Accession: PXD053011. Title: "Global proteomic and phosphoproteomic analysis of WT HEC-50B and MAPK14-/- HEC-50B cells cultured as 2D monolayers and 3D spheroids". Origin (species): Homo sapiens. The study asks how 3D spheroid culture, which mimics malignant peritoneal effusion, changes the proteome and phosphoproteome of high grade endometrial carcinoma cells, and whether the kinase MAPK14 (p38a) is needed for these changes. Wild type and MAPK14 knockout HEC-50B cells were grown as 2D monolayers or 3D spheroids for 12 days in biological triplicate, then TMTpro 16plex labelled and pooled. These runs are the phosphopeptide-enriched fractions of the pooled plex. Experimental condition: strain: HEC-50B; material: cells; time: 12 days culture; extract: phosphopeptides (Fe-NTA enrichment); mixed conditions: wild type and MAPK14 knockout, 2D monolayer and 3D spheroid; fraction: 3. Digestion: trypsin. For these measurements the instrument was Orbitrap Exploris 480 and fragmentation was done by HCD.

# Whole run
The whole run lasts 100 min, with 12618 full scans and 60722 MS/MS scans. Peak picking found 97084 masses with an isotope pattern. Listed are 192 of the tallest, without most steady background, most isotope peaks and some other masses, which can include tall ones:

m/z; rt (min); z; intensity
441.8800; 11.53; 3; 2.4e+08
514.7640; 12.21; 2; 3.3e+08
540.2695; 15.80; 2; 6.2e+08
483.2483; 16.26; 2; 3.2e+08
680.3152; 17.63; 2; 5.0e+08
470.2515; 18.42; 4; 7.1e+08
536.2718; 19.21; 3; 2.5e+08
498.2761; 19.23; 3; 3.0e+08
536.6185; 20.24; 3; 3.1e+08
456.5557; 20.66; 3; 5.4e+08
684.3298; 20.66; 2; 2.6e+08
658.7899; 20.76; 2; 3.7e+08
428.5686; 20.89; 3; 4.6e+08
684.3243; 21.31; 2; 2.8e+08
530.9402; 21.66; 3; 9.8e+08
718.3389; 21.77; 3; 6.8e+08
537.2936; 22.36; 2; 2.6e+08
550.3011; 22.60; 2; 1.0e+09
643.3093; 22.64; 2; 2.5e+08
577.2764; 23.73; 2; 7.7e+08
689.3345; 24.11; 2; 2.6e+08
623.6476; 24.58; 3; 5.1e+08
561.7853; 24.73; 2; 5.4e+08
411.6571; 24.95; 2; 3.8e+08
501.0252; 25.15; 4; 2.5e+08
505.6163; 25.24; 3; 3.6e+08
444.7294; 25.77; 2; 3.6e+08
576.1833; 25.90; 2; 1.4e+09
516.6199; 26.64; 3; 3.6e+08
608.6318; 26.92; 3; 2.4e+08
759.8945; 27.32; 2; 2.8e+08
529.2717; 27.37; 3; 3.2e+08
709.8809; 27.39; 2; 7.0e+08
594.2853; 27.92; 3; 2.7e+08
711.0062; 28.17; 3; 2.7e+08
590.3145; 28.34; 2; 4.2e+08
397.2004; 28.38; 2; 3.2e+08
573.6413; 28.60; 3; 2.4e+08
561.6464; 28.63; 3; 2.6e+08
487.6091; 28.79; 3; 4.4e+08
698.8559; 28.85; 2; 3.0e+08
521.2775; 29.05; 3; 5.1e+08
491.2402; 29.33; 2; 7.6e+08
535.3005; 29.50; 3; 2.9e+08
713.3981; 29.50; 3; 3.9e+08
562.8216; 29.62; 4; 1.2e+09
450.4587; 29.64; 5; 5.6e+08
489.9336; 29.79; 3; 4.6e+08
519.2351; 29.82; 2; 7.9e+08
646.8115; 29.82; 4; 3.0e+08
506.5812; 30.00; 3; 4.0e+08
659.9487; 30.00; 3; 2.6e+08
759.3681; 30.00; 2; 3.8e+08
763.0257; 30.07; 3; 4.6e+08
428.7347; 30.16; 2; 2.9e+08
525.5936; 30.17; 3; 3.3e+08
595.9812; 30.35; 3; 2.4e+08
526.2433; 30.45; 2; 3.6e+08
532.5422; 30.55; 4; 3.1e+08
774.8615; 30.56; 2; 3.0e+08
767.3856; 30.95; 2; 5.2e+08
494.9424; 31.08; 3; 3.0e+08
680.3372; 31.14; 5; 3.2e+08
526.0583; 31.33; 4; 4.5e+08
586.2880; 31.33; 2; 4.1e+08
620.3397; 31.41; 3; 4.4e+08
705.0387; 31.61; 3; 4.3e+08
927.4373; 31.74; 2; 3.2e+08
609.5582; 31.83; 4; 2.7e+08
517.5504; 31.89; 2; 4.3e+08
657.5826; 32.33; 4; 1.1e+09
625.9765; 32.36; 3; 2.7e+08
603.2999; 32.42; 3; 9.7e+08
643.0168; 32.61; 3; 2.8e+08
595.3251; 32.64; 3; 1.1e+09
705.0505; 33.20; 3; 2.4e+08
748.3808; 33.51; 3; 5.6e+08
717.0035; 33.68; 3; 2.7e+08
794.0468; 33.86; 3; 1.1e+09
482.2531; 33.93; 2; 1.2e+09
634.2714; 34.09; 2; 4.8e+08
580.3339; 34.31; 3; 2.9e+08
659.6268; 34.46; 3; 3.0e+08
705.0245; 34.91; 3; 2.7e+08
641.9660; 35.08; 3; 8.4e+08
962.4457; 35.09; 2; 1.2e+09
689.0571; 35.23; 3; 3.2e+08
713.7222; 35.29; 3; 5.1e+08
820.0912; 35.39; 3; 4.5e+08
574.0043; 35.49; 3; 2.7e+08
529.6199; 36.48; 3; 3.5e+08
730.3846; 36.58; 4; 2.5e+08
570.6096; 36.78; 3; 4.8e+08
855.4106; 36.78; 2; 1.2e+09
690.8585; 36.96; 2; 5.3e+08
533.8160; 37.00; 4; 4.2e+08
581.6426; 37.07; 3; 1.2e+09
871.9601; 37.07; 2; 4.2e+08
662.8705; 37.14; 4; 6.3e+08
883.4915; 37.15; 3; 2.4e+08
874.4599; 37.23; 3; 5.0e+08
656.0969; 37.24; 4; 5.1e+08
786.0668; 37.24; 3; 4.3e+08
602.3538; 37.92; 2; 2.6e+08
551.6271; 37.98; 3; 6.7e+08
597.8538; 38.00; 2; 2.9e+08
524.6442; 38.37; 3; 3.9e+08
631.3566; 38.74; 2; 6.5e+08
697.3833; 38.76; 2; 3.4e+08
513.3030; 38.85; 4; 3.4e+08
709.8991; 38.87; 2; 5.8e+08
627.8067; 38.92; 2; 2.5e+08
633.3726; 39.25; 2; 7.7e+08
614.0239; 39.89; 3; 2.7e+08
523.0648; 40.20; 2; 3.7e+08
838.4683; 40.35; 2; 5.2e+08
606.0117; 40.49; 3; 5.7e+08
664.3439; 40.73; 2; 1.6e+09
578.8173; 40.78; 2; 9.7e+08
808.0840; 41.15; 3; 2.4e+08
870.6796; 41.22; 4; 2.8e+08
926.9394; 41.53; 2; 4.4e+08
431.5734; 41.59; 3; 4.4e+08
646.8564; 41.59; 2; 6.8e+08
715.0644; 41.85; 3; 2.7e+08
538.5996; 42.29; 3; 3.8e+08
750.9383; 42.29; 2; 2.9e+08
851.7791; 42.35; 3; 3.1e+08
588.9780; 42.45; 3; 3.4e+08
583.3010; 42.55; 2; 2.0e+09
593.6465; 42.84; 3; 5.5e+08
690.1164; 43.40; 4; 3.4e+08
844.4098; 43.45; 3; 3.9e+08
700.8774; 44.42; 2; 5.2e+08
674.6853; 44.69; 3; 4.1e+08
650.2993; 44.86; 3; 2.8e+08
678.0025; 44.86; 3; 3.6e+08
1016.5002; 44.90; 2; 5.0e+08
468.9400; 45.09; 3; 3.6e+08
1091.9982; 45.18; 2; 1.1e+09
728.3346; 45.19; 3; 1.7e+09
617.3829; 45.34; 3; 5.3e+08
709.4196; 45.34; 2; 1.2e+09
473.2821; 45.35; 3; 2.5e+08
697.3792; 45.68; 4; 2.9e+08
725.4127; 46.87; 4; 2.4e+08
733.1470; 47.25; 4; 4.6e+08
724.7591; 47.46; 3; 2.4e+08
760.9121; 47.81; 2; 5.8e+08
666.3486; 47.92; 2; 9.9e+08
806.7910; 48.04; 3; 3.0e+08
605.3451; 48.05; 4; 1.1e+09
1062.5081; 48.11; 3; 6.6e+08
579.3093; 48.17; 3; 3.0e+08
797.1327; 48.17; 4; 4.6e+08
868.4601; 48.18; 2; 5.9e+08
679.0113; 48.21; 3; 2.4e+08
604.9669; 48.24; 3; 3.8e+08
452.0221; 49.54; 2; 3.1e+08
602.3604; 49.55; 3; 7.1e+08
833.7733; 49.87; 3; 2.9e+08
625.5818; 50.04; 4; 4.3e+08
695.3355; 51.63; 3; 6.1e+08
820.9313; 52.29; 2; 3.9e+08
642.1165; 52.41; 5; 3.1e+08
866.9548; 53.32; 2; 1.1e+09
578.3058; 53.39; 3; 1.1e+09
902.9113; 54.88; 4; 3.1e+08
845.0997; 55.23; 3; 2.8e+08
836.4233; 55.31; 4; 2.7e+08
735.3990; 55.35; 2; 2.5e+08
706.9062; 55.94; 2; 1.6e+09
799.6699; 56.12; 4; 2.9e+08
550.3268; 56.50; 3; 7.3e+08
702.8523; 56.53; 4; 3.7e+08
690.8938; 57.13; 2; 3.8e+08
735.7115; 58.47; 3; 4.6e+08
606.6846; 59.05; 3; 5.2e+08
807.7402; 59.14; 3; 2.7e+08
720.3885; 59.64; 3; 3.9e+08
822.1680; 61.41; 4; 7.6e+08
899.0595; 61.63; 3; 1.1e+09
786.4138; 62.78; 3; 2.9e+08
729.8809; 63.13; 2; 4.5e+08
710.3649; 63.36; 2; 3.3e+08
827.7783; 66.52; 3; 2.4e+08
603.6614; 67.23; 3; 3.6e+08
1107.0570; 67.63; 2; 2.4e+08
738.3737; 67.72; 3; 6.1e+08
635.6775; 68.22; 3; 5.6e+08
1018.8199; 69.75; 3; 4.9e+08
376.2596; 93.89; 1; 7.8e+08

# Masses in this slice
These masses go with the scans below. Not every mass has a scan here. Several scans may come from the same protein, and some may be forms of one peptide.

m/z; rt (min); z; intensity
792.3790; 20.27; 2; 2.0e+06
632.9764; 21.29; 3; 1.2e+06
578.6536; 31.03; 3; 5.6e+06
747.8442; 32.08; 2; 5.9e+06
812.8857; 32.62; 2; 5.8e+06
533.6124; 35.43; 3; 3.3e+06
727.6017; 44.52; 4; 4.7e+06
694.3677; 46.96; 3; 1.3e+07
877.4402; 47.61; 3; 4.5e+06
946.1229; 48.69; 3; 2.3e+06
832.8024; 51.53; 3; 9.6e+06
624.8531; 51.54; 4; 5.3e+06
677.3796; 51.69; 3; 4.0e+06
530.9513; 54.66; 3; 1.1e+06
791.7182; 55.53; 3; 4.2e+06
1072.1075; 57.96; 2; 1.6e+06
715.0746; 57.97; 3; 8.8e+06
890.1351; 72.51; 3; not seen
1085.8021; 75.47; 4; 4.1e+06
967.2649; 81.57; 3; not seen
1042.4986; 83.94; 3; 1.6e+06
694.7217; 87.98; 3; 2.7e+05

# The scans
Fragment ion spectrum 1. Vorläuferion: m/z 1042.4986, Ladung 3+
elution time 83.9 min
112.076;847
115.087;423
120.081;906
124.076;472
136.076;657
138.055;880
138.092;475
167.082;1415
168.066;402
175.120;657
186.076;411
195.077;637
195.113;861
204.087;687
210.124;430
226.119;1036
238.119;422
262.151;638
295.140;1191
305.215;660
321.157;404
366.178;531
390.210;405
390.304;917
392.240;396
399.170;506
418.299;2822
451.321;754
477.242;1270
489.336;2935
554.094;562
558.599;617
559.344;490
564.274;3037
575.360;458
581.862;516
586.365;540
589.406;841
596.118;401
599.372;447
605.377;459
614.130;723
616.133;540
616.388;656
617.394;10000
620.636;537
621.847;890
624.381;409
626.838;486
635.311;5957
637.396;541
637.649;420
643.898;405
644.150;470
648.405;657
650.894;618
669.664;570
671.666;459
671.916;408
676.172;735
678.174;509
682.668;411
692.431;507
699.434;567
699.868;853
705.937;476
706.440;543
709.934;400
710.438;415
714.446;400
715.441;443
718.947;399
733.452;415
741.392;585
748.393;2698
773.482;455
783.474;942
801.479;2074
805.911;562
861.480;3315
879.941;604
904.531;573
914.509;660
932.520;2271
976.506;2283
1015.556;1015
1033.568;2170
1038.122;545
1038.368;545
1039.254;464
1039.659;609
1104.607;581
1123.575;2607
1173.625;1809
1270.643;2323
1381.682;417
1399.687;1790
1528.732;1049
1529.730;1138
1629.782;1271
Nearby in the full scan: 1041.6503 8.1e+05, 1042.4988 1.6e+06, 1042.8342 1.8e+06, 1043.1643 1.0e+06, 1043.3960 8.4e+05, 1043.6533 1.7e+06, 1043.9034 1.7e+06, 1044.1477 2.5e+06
Peptide call: (tmtpro)-IAQPSMTAS(ph)PQTEEFFDLIASSQSR
ID confidence: confident, 99%
Peak assignments: y1 at 175.120, y2 at 262.151, y3 at 390.210, y4 at 477.242, y5 at 564.274, y6 at 635.311, y7 at 748.393, y8 at 861.480, y9 at 976.506, y10 at 1123.575, y11 at 1270.643, y12 at 1399.687, y13 at 1528.732, y14 at 1629.782, b1 at 418.299, b2 at 489.336, b3 at 617.394, b4 at 714.446, b5 at 801.479, b6 at 932.520, b7 at 1033.568, b8 at 1104.607, y12-H2O at 1381.682, b5-H2O at 783.474, b6-H2O at 914.509, b7-H2O at 1015.556, b9-H3PO4 at 1173.625, a1 at 390.304, a5 at 773.482, a6 at 904.531, int. QP at 226.119, F immonium at 120.081, whole tag at 305.215, y13 isotope at 1529.730

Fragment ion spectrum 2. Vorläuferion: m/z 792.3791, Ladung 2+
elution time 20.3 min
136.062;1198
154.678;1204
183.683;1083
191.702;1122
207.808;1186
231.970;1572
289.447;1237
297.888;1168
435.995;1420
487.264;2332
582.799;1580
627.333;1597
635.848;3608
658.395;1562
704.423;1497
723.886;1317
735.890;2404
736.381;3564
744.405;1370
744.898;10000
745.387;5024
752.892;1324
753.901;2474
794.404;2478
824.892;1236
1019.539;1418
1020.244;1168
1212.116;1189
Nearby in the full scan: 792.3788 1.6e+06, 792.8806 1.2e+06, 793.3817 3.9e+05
Peptide call: unknown

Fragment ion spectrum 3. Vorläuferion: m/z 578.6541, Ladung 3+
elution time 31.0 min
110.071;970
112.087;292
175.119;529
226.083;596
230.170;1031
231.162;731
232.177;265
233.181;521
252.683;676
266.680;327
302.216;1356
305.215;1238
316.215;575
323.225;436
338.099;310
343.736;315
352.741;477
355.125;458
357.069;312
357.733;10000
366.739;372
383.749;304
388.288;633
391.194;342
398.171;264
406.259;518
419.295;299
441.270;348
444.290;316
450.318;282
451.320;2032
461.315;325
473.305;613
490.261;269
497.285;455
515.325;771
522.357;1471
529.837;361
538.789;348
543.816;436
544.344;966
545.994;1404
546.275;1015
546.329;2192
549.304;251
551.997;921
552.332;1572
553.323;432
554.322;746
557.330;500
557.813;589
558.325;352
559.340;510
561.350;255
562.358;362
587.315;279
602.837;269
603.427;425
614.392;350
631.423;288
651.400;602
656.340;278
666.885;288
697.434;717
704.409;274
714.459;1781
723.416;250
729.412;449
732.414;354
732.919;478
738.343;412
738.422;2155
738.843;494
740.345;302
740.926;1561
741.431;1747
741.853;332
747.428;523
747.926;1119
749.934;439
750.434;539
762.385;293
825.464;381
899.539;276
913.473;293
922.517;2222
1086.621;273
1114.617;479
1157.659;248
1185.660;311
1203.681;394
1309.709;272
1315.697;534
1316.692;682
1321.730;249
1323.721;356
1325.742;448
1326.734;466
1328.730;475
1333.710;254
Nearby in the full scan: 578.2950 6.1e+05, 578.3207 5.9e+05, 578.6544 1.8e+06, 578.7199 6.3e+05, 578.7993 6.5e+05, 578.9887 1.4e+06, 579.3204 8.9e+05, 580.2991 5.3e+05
Peptide call: (tmtpro)-RAVT(ph)NASQAK(tmtpro)
ID confidence: probable, 95%
Close rivals: (tmtpro)-RAVTNAS(ph)QAK(tmtpro) (unlikely, 5%)
Peak assignments (best match): y1 at 451.320, y2 at 522.357, y6 at 922.517, b1 at 461.315, b1^2 at 231.162, b2^2 at 266.680, b3 at 631.423, b3^2 at 316.215, b2-NH3 at 515.325, b3-NH3 at 614.392, b4-H3PO4 at 714.459, b4-H3PO4^2 at 357.733, b6-H3PO4 at 899.539, b6-H2O^2 at 490.261, b8-H3PO4 at 1114.617, b8-H3PO4^2 at 557.813, b9-H3PO4 at 1185.660, a3 at 603.427, prec-H3PO4^3 at 545.994, R-NH3 immonium at 112.087, whole tag at 305.215, prec-H3PO4^3 isotope at 546.329

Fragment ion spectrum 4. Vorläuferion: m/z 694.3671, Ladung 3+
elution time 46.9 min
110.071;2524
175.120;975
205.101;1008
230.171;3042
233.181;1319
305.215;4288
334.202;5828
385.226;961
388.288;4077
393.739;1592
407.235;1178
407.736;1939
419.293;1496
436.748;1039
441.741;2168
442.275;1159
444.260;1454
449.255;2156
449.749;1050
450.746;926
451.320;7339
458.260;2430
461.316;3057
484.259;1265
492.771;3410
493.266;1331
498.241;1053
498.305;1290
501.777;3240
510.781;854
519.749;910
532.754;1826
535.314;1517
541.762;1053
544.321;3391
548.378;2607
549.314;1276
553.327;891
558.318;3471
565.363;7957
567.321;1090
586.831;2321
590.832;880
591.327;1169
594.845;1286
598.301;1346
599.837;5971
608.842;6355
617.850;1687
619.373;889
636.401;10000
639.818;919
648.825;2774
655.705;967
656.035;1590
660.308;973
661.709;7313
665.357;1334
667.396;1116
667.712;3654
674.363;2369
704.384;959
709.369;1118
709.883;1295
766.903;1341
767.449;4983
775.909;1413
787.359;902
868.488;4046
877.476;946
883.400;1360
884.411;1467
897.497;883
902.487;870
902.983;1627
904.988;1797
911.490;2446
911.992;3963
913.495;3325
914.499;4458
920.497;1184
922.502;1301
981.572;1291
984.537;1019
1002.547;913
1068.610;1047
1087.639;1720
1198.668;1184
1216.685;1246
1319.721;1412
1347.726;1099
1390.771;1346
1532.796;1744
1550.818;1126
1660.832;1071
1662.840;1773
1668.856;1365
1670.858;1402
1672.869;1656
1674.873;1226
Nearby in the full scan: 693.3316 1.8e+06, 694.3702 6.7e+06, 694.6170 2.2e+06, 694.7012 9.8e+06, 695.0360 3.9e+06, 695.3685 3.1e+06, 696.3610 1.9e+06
Peptide call: (tmtpro)-RHS(ph)FTSLTMANK(tmtpro)
ID confidence: confident, 99%
Peak assignments: y1 at 451.320, y2 at 565.363, y3 at 636.401, y5 at 868.488, y6 at 981.572, y7 at 1068.610, b1 at 461.316, y3-NH3 at 619.373, b3-H3PO4 at 667.396, b3-H3PO4^2 at 334.202, b4-H3PO4^2 at 407.736, b5-H3PO4^2 at 458.260, b5-H2O^2 at 498.241, b6-H3PO4 at 1002.547, b6-H3PO4^2 at 501.777, b6-H2O^2 at 541.762, b7-H3PO4^2 at 558.318, b7-H2O^2 at 598.301, b8-H3PO4 at 1216.685, b8-H3PO4^2 at 608.842, b8-H2O^2 at 648.825, b9-H3PO4 at 1347.726, b9-H3PO4^2 at 674.363, b10-H3PO4^2 at 709.883, b11-H3PO4 at 1532.796, b11-H3PO4^2 at 766.903, prec-H3PO4^3 at 661.709, H immonium at 110.071, whole tag at 305.215

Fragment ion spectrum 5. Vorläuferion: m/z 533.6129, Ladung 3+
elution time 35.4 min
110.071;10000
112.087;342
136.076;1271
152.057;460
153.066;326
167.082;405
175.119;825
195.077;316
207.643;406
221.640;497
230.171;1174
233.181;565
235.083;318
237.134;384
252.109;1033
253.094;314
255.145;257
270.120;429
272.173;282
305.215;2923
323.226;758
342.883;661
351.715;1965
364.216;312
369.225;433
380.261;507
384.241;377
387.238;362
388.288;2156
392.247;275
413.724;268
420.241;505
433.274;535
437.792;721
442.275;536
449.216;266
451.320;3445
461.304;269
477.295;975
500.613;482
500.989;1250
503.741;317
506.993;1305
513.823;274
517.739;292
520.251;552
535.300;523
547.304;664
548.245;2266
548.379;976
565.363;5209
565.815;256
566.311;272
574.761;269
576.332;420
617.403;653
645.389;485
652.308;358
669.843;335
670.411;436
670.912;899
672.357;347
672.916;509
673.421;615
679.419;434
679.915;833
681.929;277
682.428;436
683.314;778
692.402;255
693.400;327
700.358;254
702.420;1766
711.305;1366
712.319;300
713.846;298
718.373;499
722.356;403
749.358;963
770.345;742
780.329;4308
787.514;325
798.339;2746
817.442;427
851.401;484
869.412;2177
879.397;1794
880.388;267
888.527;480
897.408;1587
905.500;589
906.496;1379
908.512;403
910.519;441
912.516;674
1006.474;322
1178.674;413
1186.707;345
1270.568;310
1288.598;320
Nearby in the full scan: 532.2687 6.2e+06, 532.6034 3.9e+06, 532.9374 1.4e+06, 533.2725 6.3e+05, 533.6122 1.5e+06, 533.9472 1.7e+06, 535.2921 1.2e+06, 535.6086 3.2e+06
Peptide call: (tmtpro)-Y(ph)YSVHNK(tmtpro)
ID confidence: confident, 99%
Peak assignments: y1 at 451.320, y2 at 565.363, y3 at 702.420, y3^2 at 351.715, y5 at 888.527, b1 at 548.245, b2 at 711.305, b3 at 798.339, b4 at 897.408, b5^2 at 517.739, b6^2 at 574.761, b3-H2O at 780.329, b4-H2O at 879.397, a1 at 520.251, a2 at 683.314, a3 at 770.345, a4 at 869.412, int. VH at 237.134, int. HN at 252.109, H immonium at 110.071, Y immonium at 136.076, whole tag at 305.215

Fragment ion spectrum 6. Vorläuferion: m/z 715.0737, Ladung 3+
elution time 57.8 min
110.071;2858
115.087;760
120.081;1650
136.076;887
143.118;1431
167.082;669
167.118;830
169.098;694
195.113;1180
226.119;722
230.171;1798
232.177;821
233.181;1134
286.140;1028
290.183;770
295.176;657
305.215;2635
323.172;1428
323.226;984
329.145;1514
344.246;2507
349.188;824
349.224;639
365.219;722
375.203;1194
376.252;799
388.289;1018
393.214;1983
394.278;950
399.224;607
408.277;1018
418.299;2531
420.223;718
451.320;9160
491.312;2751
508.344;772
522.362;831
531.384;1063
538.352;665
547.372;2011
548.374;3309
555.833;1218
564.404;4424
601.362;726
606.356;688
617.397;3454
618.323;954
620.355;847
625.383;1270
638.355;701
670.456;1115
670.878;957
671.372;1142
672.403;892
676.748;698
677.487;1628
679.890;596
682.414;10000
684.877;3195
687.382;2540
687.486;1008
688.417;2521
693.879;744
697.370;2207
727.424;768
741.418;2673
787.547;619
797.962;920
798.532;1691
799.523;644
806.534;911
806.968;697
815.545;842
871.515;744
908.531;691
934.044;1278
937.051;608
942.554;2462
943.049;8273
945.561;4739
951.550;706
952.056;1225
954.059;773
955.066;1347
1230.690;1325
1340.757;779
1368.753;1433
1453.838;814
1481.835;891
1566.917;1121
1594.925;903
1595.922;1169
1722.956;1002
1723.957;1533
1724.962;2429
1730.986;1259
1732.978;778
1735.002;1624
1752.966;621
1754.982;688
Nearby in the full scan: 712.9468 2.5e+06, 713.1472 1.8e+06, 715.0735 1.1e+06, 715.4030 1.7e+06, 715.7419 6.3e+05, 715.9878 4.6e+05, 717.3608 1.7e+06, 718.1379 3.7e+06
Peptide call: (tmtpro)-IIRQPS(ph)EEEIIK(tmtpro)
ID confidence: confident, 99%
Peak assignments: y1 at 451.320, y2 at 564.404, y3 at 677.487, y4 at 806.534, b1 at 418.299, b2 at 531.384, b3 at 687.486, b3^2 at 344.246, b4 at 815.545, b4^2 at 408.277, y2-NH3 at 547.372, y8-H3PO4 at 1230.690, b3-NH3 at 670.456, b6-H3PO4^2 at 491.312, b7-H3PO4^2 at 555.833, b8-H3PO4^2 at 620.355, b9-H3PO4 at 1368.753, b9-H3PO4^2 at 684.877, b10-H3PO4 at 1481.835, b10-H3PO4^2 at 741.418, b11-H3PO4 at 1594.925, b11-H3PO4^2 at 797.962, a4 at 787.547, prec-H3PO4^3 at 682.414, whole tag at 305.215, b11-H3PO4 isotope at 1595.922

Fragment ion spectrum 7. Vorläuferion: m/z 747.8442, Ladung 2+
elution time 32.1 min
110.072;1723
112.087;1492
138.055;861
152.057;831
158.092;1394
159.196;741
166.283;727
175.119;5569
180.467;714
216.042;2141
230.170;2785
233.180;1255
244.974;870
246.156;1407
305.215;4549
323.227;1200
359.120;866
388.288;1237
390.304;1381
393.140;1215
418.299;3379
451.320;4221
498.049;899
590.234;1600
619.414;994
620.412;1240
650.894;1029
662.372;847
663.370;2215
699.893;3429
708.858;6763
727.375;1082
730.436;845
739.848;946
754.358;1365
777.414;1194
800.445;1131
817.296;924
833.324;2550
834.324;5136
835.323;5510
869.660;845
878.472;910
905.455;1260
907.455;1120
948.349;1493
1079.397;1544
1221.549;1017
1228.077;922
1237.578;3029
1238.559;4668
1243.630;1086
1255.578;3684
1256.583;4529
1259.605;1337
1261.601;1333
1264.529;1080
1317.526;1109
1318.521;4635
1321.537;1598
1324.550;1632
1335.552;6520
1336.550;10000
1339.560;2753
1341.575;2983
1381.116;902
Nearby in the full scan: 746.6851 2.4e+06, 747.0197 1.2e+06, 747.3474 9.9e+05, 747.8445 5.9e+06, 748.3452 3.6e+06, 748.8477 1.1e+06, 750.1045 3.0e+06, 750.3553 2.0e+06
Peptide call: unknown

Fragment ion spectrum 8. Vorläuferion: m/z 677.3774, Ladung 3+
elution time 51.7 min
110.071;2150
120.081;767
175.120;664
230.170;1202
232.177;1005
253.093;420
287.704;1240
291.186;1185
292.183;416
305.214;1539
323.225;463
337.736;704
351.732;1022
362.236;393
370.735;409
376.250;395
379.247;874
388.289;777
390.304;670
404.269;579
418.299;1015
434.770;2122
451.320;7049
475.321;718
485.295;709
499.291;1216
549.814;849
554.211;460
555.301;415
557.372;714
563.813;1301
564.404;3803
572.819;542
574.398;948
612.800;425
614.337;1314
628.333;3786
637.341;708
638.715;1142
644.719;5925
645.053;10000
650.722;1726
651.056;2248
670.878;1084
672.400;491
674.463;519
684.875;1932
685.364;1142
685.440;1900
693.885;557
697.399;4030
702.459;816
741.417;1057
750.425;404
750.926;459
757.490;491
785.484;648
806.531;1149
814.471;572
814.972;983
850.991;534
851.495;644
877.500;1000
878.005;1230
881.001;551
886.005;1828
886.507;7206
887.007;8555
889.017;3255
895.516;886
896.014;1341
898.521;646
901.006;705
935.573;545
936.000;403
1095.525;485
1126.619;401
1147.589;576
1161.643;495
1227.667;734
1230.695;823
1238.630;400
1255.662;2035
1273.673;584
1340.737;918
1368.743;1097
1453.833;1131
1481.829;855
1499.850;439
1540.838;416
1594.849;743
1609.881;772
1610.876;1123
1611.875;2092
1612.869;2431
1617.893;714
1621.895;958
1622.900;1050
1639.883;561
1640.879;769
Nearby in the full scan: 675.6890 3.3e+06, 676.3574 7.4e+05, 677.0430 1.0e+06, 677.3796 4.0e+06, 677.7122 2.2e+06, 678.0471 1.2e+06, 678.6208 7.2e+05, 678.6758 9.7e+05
Against scan 6, the neutral mass is about 113.09 Da lighter. Recurring here: that scan's b1, y1, y2 and y4. Moved by the same mass, divided by the ion's charge: that scan's b3 to 574.398 (b2 here), b3^2 to 287.704 (b2^2 here), b4 to 702.459 (b3 here), b4^2 to 351.732 (b3^2 here).
Peptide call: (tmtpro)-IRQPS(ph)EEEIIK(tmtpro)
ID confidence: confident, 99%
Peak assignments: y1 at 451.320, y2 at 564.404, y4 at 806.531, y5 at 935.573, b1 at 418.299, b2 at 574.398, b2^2 at 287.704, b3 at 702.459, b3^2 at 351.732, b7^2 at 612.800, y8-H3PO4 at 1230.695, b2-NH3 at 557.372, b5-H3PO4^2 at 434.770, b6-H3PO4^2 at 499.291, b7-H3PO4 at 1126.619, b7-H3PO4^2 at 563.813, b8-H3PO4 at 1255.662, b8-H3PO4^2 at 628.333, b9-H3PO4 at 1368.743, b9-H3PO4^2 at 684.875, b10-H3PO4 at 1481.829, b10-H3PO4^2 at 741.417, a1 at 390.304, a3 at 674.463, prec-H3PO4^3 at 644.719, whole tag at 305.214, prec-H3PO4^3 isotope at 645.053

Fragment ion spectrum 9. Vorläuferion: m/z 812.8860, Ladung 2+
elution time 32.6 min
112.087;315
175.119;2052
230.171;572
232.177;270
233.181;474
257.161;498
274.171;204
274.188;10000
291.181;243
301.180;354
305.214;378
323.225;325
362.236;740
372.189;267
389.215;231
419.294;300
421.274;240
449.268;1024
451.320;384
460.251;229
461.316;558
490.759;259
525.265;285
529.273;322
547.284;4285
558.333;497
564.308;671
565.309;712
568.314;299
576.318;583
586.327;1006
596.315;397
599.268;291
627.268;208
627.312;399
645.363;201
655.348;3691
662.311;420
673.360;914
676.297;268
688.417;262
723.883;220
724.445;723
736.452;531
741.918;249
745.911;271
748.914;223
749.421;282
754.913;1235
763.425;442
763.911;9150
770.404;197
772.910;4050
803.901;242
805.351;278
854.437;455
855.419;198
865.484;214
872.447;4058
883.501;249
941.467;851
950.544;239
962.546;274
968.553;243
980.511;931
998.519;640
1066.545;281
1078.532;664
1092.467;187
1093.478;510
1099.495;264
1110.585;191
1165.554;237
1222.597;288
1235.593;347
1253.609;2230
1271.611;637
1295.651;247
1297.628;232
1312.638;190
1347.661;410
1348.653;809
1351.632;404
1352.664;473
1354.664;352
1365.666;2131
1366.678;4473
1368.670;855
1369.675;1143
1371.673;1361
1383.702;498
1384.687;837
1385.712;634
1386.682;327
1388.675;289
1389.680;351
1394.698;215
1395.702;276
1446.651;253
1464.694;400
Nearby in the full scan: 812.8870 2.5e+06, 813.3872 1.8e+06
Peptide call: (tmtpro)-GSHS(ph)PLDSADVR
ID confidence: confident, 99%
Peak assignments: y1 at 175.119, y2 at 274.188, y3 at 389.215, y4 at 460.251, y5 at 547.284, y6 at 662.311, y8 at 872.447, b1 at 362.236, b2 at 449.268, b3 at 586.327, b10^2 at 676.297, y2-NH3 at 257.161, y3-NH3 at 372.189, y5-H2O at 529.273, y8-H2O at 854.437, y8-NH3 at 855.419, y9-H3PO4 at 941.467, y10-H3PO4 at 1078.532, y11-H3PO4 at 1165.554, b3-H2O at 568.314, b4-H3PO4 at 655.348, b6-H3PO4 at 865.484, b7-H3PO4 at 980.511, b7-H3PO4^2 at 490.759, b10-H3PO4 at 1253.609, b10-H3PO4^2 at 627.312, a2 at 421.274, a3 at 558.333, int. PLDSAD at 599.268, R-NH3 immonium at 112.087, whole tag at 305.214

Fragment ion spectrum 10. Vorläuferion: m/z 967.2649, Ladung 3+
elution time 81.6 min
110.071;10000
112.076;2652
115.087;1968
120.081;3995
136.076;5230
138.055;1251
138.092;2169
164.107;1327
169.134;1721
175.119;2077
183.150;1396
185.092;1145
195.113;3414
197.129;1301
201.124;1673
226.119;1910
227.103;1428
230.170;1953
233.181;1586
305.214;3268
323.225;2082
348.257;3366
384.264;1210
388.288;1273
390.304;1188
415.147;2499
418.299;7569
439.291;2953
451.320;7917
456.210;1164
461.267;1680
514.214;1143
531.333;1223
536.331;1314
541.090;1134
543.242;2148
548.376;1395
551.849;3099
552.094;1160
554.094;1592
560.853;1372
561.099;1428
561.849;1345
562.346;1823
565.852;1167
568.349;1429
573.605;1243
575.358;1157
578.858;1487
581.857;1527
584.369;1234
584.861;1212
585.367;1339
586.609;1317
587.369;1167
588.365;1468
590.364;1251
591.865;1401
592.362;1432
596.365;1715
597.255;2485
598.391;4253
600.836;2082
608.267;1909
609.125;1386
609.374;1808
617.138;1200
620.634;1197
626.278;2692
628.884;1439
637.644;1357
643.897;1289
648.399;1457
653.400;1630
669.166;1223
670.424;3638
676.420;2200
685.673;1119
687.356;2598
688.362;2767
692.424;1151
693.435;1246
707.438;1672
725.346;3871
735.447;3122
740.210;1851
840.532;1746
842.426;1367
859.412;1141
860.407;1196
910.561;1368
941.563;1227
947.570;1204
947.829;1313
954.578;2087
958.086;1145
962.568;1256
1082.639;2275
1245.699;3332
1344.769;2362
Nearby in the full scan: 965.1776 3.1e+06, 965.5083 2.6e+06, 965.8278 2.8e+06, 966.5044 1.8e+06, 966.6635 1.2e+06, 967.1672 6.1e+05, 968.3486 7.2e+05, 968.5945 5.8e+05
Peptide call: unknown

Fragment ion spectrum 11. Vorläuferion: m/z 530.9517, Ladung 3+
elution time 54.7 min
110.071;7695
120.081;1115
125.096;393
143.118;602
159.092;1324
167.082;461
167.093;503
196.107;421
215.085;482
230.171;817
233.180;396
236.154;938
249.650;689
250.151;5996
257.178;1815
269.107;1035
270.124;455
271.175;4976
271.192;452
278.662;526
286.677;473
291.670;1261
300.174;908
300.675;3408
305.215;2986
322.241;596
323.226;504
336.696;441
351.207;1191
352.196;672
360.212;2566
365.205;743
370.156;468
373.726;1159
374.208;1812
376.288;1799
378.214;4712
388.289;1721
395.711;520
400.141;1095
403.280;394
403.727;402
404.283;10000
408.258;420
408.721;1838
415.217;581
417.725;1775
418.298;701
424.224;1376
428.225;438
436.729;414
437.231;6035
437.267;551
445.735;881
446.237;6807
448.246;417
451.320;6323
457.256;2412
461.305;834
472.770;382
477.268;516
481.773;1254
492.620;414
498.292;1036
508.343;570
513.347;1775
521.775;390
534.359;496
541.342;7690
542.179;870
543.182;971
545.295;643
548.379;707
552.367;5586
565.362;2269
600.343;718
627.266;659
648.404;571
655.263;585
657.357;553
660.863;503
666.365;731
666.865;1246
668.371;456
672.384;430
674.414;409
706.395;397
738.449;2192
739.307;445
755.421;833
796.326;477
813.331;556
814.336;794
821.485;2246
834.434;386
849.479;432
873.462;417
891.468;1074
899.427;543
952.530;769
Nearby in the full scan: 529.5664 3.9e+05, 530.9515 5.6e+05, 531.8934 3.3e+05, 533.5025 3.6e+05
Peptide call: (tmtpro)-VHMT(ph)WTK(tmtpro)
ID confidence: confident, 99%
Peak assignments: y1 at 451.320, y2 at 552.367, y3 at 738.449, b1 at 404.283, b2 at 541.342, b2^2 at 271.175, b3 at 672.384, b3^2 at 336.696, y2-H2O at 534.359, y4-H3PO4 at 821.485, y5-H3PO4 at 952.530, y6-H3PO4^2 at 545.295, b4-H3PO4 at 755.421, b4-H3PO4^2 at 378.214, b6-H3PO4^2 at 521.775, a1 at 376.288, a2 at 513.347, prec-H3PO4^3 at 498.292, int. HM at 269.107, H immonium at 110.071, W immonium at 159.092, whole tag at 305.215

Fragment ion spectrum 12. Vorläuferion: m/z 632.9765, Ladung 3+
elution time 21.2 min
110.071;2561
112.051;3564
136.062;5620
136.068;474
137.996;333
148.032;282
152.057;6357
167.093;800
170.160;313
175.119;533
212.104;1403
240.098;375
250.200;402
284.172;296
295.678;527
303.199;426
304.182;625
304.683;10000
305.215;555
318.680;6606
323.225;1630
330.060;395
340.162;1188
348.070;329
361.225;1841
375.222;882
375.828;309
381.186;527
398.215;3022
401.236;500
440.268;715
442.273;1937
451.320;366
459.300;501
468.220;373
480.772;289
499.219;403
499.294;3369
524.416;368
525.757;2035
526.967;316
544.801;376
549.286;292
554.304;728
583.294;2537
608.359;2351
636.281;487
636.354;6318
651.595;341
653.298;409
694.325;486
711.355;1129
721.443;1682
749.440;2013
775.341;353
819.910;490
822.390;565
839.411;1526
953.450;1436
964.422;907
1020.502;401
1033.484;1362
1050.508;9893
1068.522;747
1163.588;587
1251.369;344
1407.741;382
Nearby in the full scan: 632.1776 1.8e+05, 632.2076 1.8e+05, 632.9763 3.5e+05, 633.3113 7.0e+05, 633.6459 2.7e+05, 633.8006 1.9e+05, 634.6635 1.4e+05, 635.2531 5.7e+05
Peptide call: (tmtpro)-HGHIPNQQGQPGS(ph)R
ID confidence: confident, 99%
Peak assignments: y1 at 175.119, b1 at 442.273, b2 at 499.294, b3 at 636.354, b3^2 at 318.680, b4 at 749.440, b4^2 at 375.222, b6^2 at 480.772, b7^2 at 544.801, y4-H3PO4 at 398.215, y6-H3PO4 at 583.294, y7-H3PO4 at 711.355, y8-H3PO4 at 839.411, y9-H3PO4 at 953.450, y10-H3PO4 at 1050.508, y10-H3PO4^2 at 525.757, y11-H3PO4 at 1163.588, a3 at 608.359, a4 at 721.443, int. PN at 212.104, int. PNQ at 340.162, int. PNQQ at 468.220, int. PNQQGQ at 653.298, H immonium at 110.071, whole tag at 305.215

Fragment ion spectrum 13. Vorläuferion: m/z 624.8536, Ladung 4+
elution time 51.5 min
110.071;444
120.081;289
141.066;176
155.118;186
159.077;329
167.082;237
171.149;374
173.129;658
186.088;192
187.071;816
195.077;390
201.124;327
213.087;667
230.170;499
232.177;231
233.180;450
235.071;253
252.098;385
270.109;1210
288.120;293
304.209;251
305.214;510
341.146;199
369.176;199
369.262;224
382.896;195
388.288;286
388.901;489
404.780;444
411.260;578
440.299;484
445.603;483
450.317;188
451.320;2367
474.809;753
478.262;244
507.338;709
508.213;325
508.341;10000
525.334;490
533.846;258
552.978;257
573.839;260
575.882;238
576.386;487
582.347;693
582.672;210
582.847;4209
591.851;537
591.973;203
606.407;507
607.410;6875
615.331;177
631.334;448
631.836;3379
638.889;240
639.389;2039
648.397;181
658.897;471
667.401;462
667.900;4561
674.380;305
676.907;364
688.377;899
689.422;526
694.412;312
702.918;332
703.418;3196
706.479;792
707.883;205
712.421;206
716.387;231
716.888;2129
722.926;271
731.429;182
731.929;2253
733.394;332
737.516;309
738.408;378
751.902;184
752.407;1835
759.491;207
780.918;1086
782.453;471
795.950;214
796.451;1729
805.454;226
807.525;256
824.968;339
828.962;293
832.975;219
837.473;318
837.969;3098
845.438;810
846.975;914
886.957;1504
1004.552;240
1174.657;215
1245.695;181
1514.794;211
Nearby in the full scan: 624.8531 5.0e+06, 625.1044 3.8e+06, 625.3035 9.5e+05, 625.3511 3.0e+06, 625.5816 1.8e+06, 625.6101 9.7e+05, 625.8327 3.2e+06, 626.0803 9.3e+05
Peptide call: (tmtpro)-K(tmtpro)AAS(ph)TDLGAGETVVGK(tmtpro)
ID confidence: probable, 95%
Peak assignments: y1 at 451.320, y2 at 508.341, y3 at 607.410, y3^2 at 304.209, y4 at 706.479, y5 at 807.525, b1 at 737.516, b1^2 at 369.262, b2^2 at 404.780, b3^2 at 440.299, b6^2 at 631.836, b7^2 at 688.377, b8^2 at 716.888, b9^2 at 752.407, b10^2 at 780.918, b11^2 at 845.438, b4-H3PO4^2 at 474.809, b5-H3PO4^2 at 525.334, b6-H3PO4^2 at 582.847, b7-H3PO4^2 at 639.389, b8-H3PO4^2 at 667.900, b8-H2O^2 at 707.883, b9-H3PO4^2 at 703.418, b10-H3PO4^2 at 731.929, b11-H3PO4^2 at 796.451, b12-H3PO4^2 at 846.975, b12-H2O^2 at 886.957, int. GE-CO at 159.077, int. TV-CO at 173.129, int. GAG at 186.088, int. GE at 187.071, int. TV at 201.124, int. GET-H2O at 270.109, int. GET at 288.120, whole tag at 305.214

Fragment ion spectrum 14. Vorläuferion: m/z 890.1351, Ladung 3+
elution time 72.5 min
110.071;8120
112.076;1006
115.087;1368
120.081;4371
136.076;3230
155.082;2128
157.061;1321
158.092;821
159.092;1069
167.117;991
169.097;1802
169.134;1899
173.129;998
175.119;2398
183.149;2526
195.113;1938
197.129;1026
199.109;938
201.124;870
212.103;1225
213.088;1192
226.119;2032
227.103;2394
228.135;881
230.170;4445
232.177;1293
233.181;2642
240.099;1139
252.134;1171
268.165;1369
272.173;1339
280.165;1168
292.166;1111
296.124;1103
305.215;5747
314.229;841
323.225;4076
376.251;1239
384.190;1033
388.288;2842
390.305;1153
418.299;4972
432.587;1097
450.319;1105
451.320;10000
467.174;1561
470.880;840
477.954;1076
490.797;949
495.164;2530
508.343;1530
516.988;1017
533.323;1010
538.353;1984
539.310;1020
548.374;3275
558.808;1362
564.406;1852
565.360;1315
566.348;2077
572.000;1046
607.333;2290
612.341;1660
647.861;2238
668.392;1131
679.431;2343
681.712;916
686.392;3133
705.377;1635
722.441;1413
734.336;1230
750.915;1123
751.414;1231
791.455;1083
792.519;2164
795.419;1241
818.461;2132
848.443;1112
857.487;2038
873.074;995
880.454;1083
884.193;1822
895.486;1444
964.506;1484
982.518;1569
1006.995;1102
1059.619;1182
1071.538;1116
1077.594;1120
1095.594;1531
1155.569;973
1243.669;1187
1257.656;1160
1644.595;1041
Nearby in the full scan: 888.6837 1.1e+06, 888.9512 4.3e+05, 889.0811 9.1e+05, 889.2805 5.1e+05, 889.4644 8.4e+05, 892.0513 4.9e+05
Peptide call: (tmtpro)-IFSQDSLC(cam)SQENYIIDK(tmtpro)
ID confidence: confident, 98%
Peak assignments: y1 at 451.320, y2 at 566.348, y3 at 679.431, y4 at 792.519, b1 at 418.299, b5 at 895.486, b6 at 982.518, b7 at 1095.594, b6-H2O at 964.506, b7-H2O at 1077.594, a1 at 390.305, F immonium at 120.081, Y immonium at 136.076, whole tag at 305.215

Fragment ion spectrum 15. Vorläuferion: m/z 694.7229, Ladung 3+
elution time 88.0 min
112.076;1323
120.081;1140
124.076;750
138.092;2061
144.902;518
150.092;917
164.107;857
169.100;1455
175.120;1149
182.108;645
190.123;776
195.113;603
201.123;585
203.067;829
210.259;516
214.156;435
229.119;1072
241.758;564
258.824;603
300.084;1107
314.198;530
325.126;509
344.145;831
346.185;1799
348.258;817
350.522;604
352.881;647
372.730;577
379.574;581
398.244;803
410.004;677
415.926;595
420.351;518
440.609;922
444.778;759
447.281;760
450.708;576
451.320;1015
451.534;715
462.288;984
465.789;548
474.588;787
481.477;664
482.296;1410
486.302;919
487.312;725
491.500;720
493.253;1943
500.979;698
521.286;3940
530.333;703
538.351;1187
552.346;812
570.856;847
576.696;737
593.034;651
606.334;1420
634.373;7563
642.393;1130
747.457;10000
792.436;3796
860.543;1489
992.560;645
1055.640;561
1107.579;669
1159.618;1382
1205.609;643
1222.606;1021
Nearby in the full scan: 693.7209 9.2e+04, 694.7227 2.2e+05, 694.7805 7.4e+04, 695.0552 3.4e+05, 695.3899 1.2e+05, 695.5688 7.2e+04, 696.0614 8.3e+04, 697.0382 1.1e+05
Peptide call: (tmtpro)-TDLLLDDSLVSIFGNR
ID confidence: probable, 90%
Peak assignments: y1 at 175.120, y3 at 346.185, y4 at 493.253, y5 at 606.334, y7 at 792.436, y9 at 992.560, y10 at 1107.579, y11 at 1222.606, b2 at 521.286, b3 at 634.373, b4 at 747.457, b5 at 860.543, b8-H2O at 1159.618, int. SL at 201.123, int. DS at 203.067, int. DL at 229.119, int. LDD at 344.145, F immonium at 120.081

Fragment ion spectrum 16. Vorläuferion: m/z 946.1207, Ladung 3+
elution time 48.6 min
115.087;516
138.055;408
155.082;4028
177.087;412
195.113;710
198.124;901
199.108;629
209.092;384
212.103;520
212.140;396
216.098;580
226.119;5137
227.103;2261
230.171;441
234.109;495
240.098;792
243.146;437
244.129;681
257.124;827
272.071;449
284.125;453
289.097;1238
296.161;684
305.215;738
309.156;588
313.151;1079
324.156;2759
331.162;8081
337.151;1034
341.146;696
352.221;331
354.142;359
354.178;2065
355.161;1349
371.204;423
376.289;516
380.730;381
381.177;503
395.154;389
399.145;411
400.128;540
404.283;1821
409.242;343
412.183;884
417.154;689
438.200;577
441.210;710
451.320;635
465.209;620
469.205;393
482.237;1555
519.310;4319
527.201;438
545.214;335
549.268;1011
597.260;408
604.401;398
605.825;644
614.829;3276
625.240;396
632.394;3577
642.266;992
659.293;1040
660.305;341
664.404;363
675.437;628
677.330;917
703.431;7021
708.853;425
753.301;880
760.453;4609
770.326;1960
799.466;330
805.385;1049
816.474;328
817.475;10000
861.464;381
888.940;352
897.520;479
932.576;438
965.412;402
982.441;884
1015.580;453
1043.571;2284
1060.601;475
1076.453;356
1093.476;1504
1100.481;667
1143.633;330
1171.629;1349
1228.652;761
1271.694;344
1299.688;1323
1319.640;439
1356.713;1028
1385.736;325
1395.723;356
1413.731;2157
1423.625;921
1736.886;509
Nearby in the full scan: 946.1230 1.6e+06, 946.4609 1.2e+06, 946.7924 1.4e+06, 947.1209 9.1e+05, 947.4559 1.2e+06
Peptide call: (tmtpro)-VDLAGGPEQGAGGPPEPQQQC(cam)QPGAS
ID confidence: confident, 99%
Peak assignments: y2 at 177.087, y3 at 234.109, y4 at 331.162, y10 at 1100.481, y13 at 1423.625, b1 at 404.283, b2 at 519.310, b3 at 632.394, b4 at 703.431, b5 at 760.453, b6 at 817.475, b8 at 1043.571, b9 at 1171.629, b10 at 1228.652, b11 at 1299.688, b12 at 1356.713, b13 at 1413.731, b16 at 1736.886, y3-H2O at 216.098, y4-H2O at 313.151, y5-H2O at 441.210, b6-H2O at 799.466, b13-H2O at 1395.723, a1 at 376.289, a3 at 604.401, a4 at 675.437, a8 at 1015.580, a9 at 1143.633, a11 at 1271.694, a13 at 1385.736, int. GP at 155.082, int. PP at 195.113, int. PQ-CO at 198.124, int. PE-CO at 199.108, int. PE-H2O at 209.092, int. GGP at 212.103, int. PQ at 226.119, int. PE at 227.103, int. QQ at 257.124, int. GPE at 284.125, int. QC(cam) at 289.097, int. GGPP at 309.156, int. PPE at 324.156, int. PEQ-H2O at 337.151, int. GGPE at 341.146, int. PQQ at 354.178, int. PEQ at 355.161, int. GPPE at 381.177, int. GPEQ at 412.183, int. QQC(cam) at 417.154, int. PQQQ at 482.237, int. QQQC(cam) at 545.214, int. PPEPQ at 549.268, int. PQQQC(cam) at 642.266, int. PPEPQQ at 677.330, int. PQQQC(cam)Q at 770.326, whole tag at 305.215

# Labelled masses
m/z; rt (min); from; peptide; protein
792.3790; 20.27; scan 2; unknown; -
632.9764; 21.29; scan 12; (tmtpro)-HGHIPNQQGQPGS(ph)R; R3HDM1
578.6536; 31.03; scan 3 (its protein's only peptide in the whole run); (tmtpro)-RAVT(ph)NASQAK(tmtpro) (site uncertain); SH3RF1 (rests on one peptide)
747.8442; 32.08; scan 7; unknown; -
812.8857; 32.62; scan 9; (tmtpro)-GSHS(ph)PLDSADVR; GPSM1
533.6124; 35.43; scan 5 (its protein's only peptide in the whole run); (tmtpro)-Y(ph)YSVHNK(tmtpro); MET (rests on one peptide)
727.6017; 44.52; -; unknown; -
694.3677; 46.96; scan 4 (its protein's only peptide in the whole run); (tmtpro)-RHS(ph)FTSLTMANK(tmtpro); SH3RF1 (rests on one peptide)
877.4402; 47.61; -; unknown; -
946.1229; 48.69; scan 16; (tmtpro)-VDLAGGPEQGAGGPPEPQQQC(cam)QPGAS; GPSM1
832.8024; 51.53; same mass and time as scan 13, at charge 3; (tmtpro)-K(tmtpro)AAS(ph)TDLGAGETVVGK(tmtpro); R3HDM1
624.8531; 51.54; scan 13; (tmtpro)-K(tmtpro)AAS(ph)TDLGAGETVVGK(tmtpro); R3HDM1
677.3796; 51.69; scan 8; (tmtpro)-IRQPS(ph)EEEIIK(tmtpro); PEA15
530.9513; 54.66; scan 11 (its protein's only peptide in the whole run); (tmtpro)-VHMT(ph)WTK(tmtpro); SLC12A6 (or a close relative) (rests on one peptide)
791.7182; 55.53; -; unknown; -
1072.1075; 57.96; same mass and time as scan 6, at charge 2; (tmtpro)-IIRQPS(ph)EEEIIK(tmtpro); PEA15
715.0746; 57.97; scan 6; (tmtpro)-IIRQPS(ph)EEEIIK(tmtpro); PEA15
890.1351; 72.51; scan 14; (tmtpro)-IFSQDSLC(cam)SQENYIIDK(tmtpro); R3HDM1
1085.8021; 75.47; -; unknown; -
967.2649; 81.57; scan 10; unknown; -
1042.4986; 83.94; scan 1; (tmtpro)-IAQPSMTAS(ph)PQTEEFFDLIASSQSR; GPSM1
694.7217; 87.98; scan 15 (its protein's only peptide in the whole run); (tmtpro)-TDLLLDDSLVSIFGNR; PRDX5 (rests on one peptide)

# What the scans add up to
- Scans 1, 9 and 16: 3 peptides of G-protein-signaling modulator 1 (GPSM1, Q86YR5). These scans cover residues 468-479, 537-561 and 650-675 of its 675 residues.
- Scans 3 and 4: 2 peptides of E3 ubiquitin-protein ligase SH3RF1 (SH3RF1, Q7Z6J0). These scans cover residues 302-313 and 506-515 of its 888 residues.
- Scans 6 and 8: 2 peptides of Astrocytic phosphoprotein PEA-15 (PEA15, Q15121). These scans cover residues 111-122 of its 130 residues.
- Scans 12, 13 and 14: 3 peptides of R3H domain-containing protein 1 (R3HDM1, Q15032). These scans cover residues 297-313, 946-959 and 970-985 of its 1099 residues.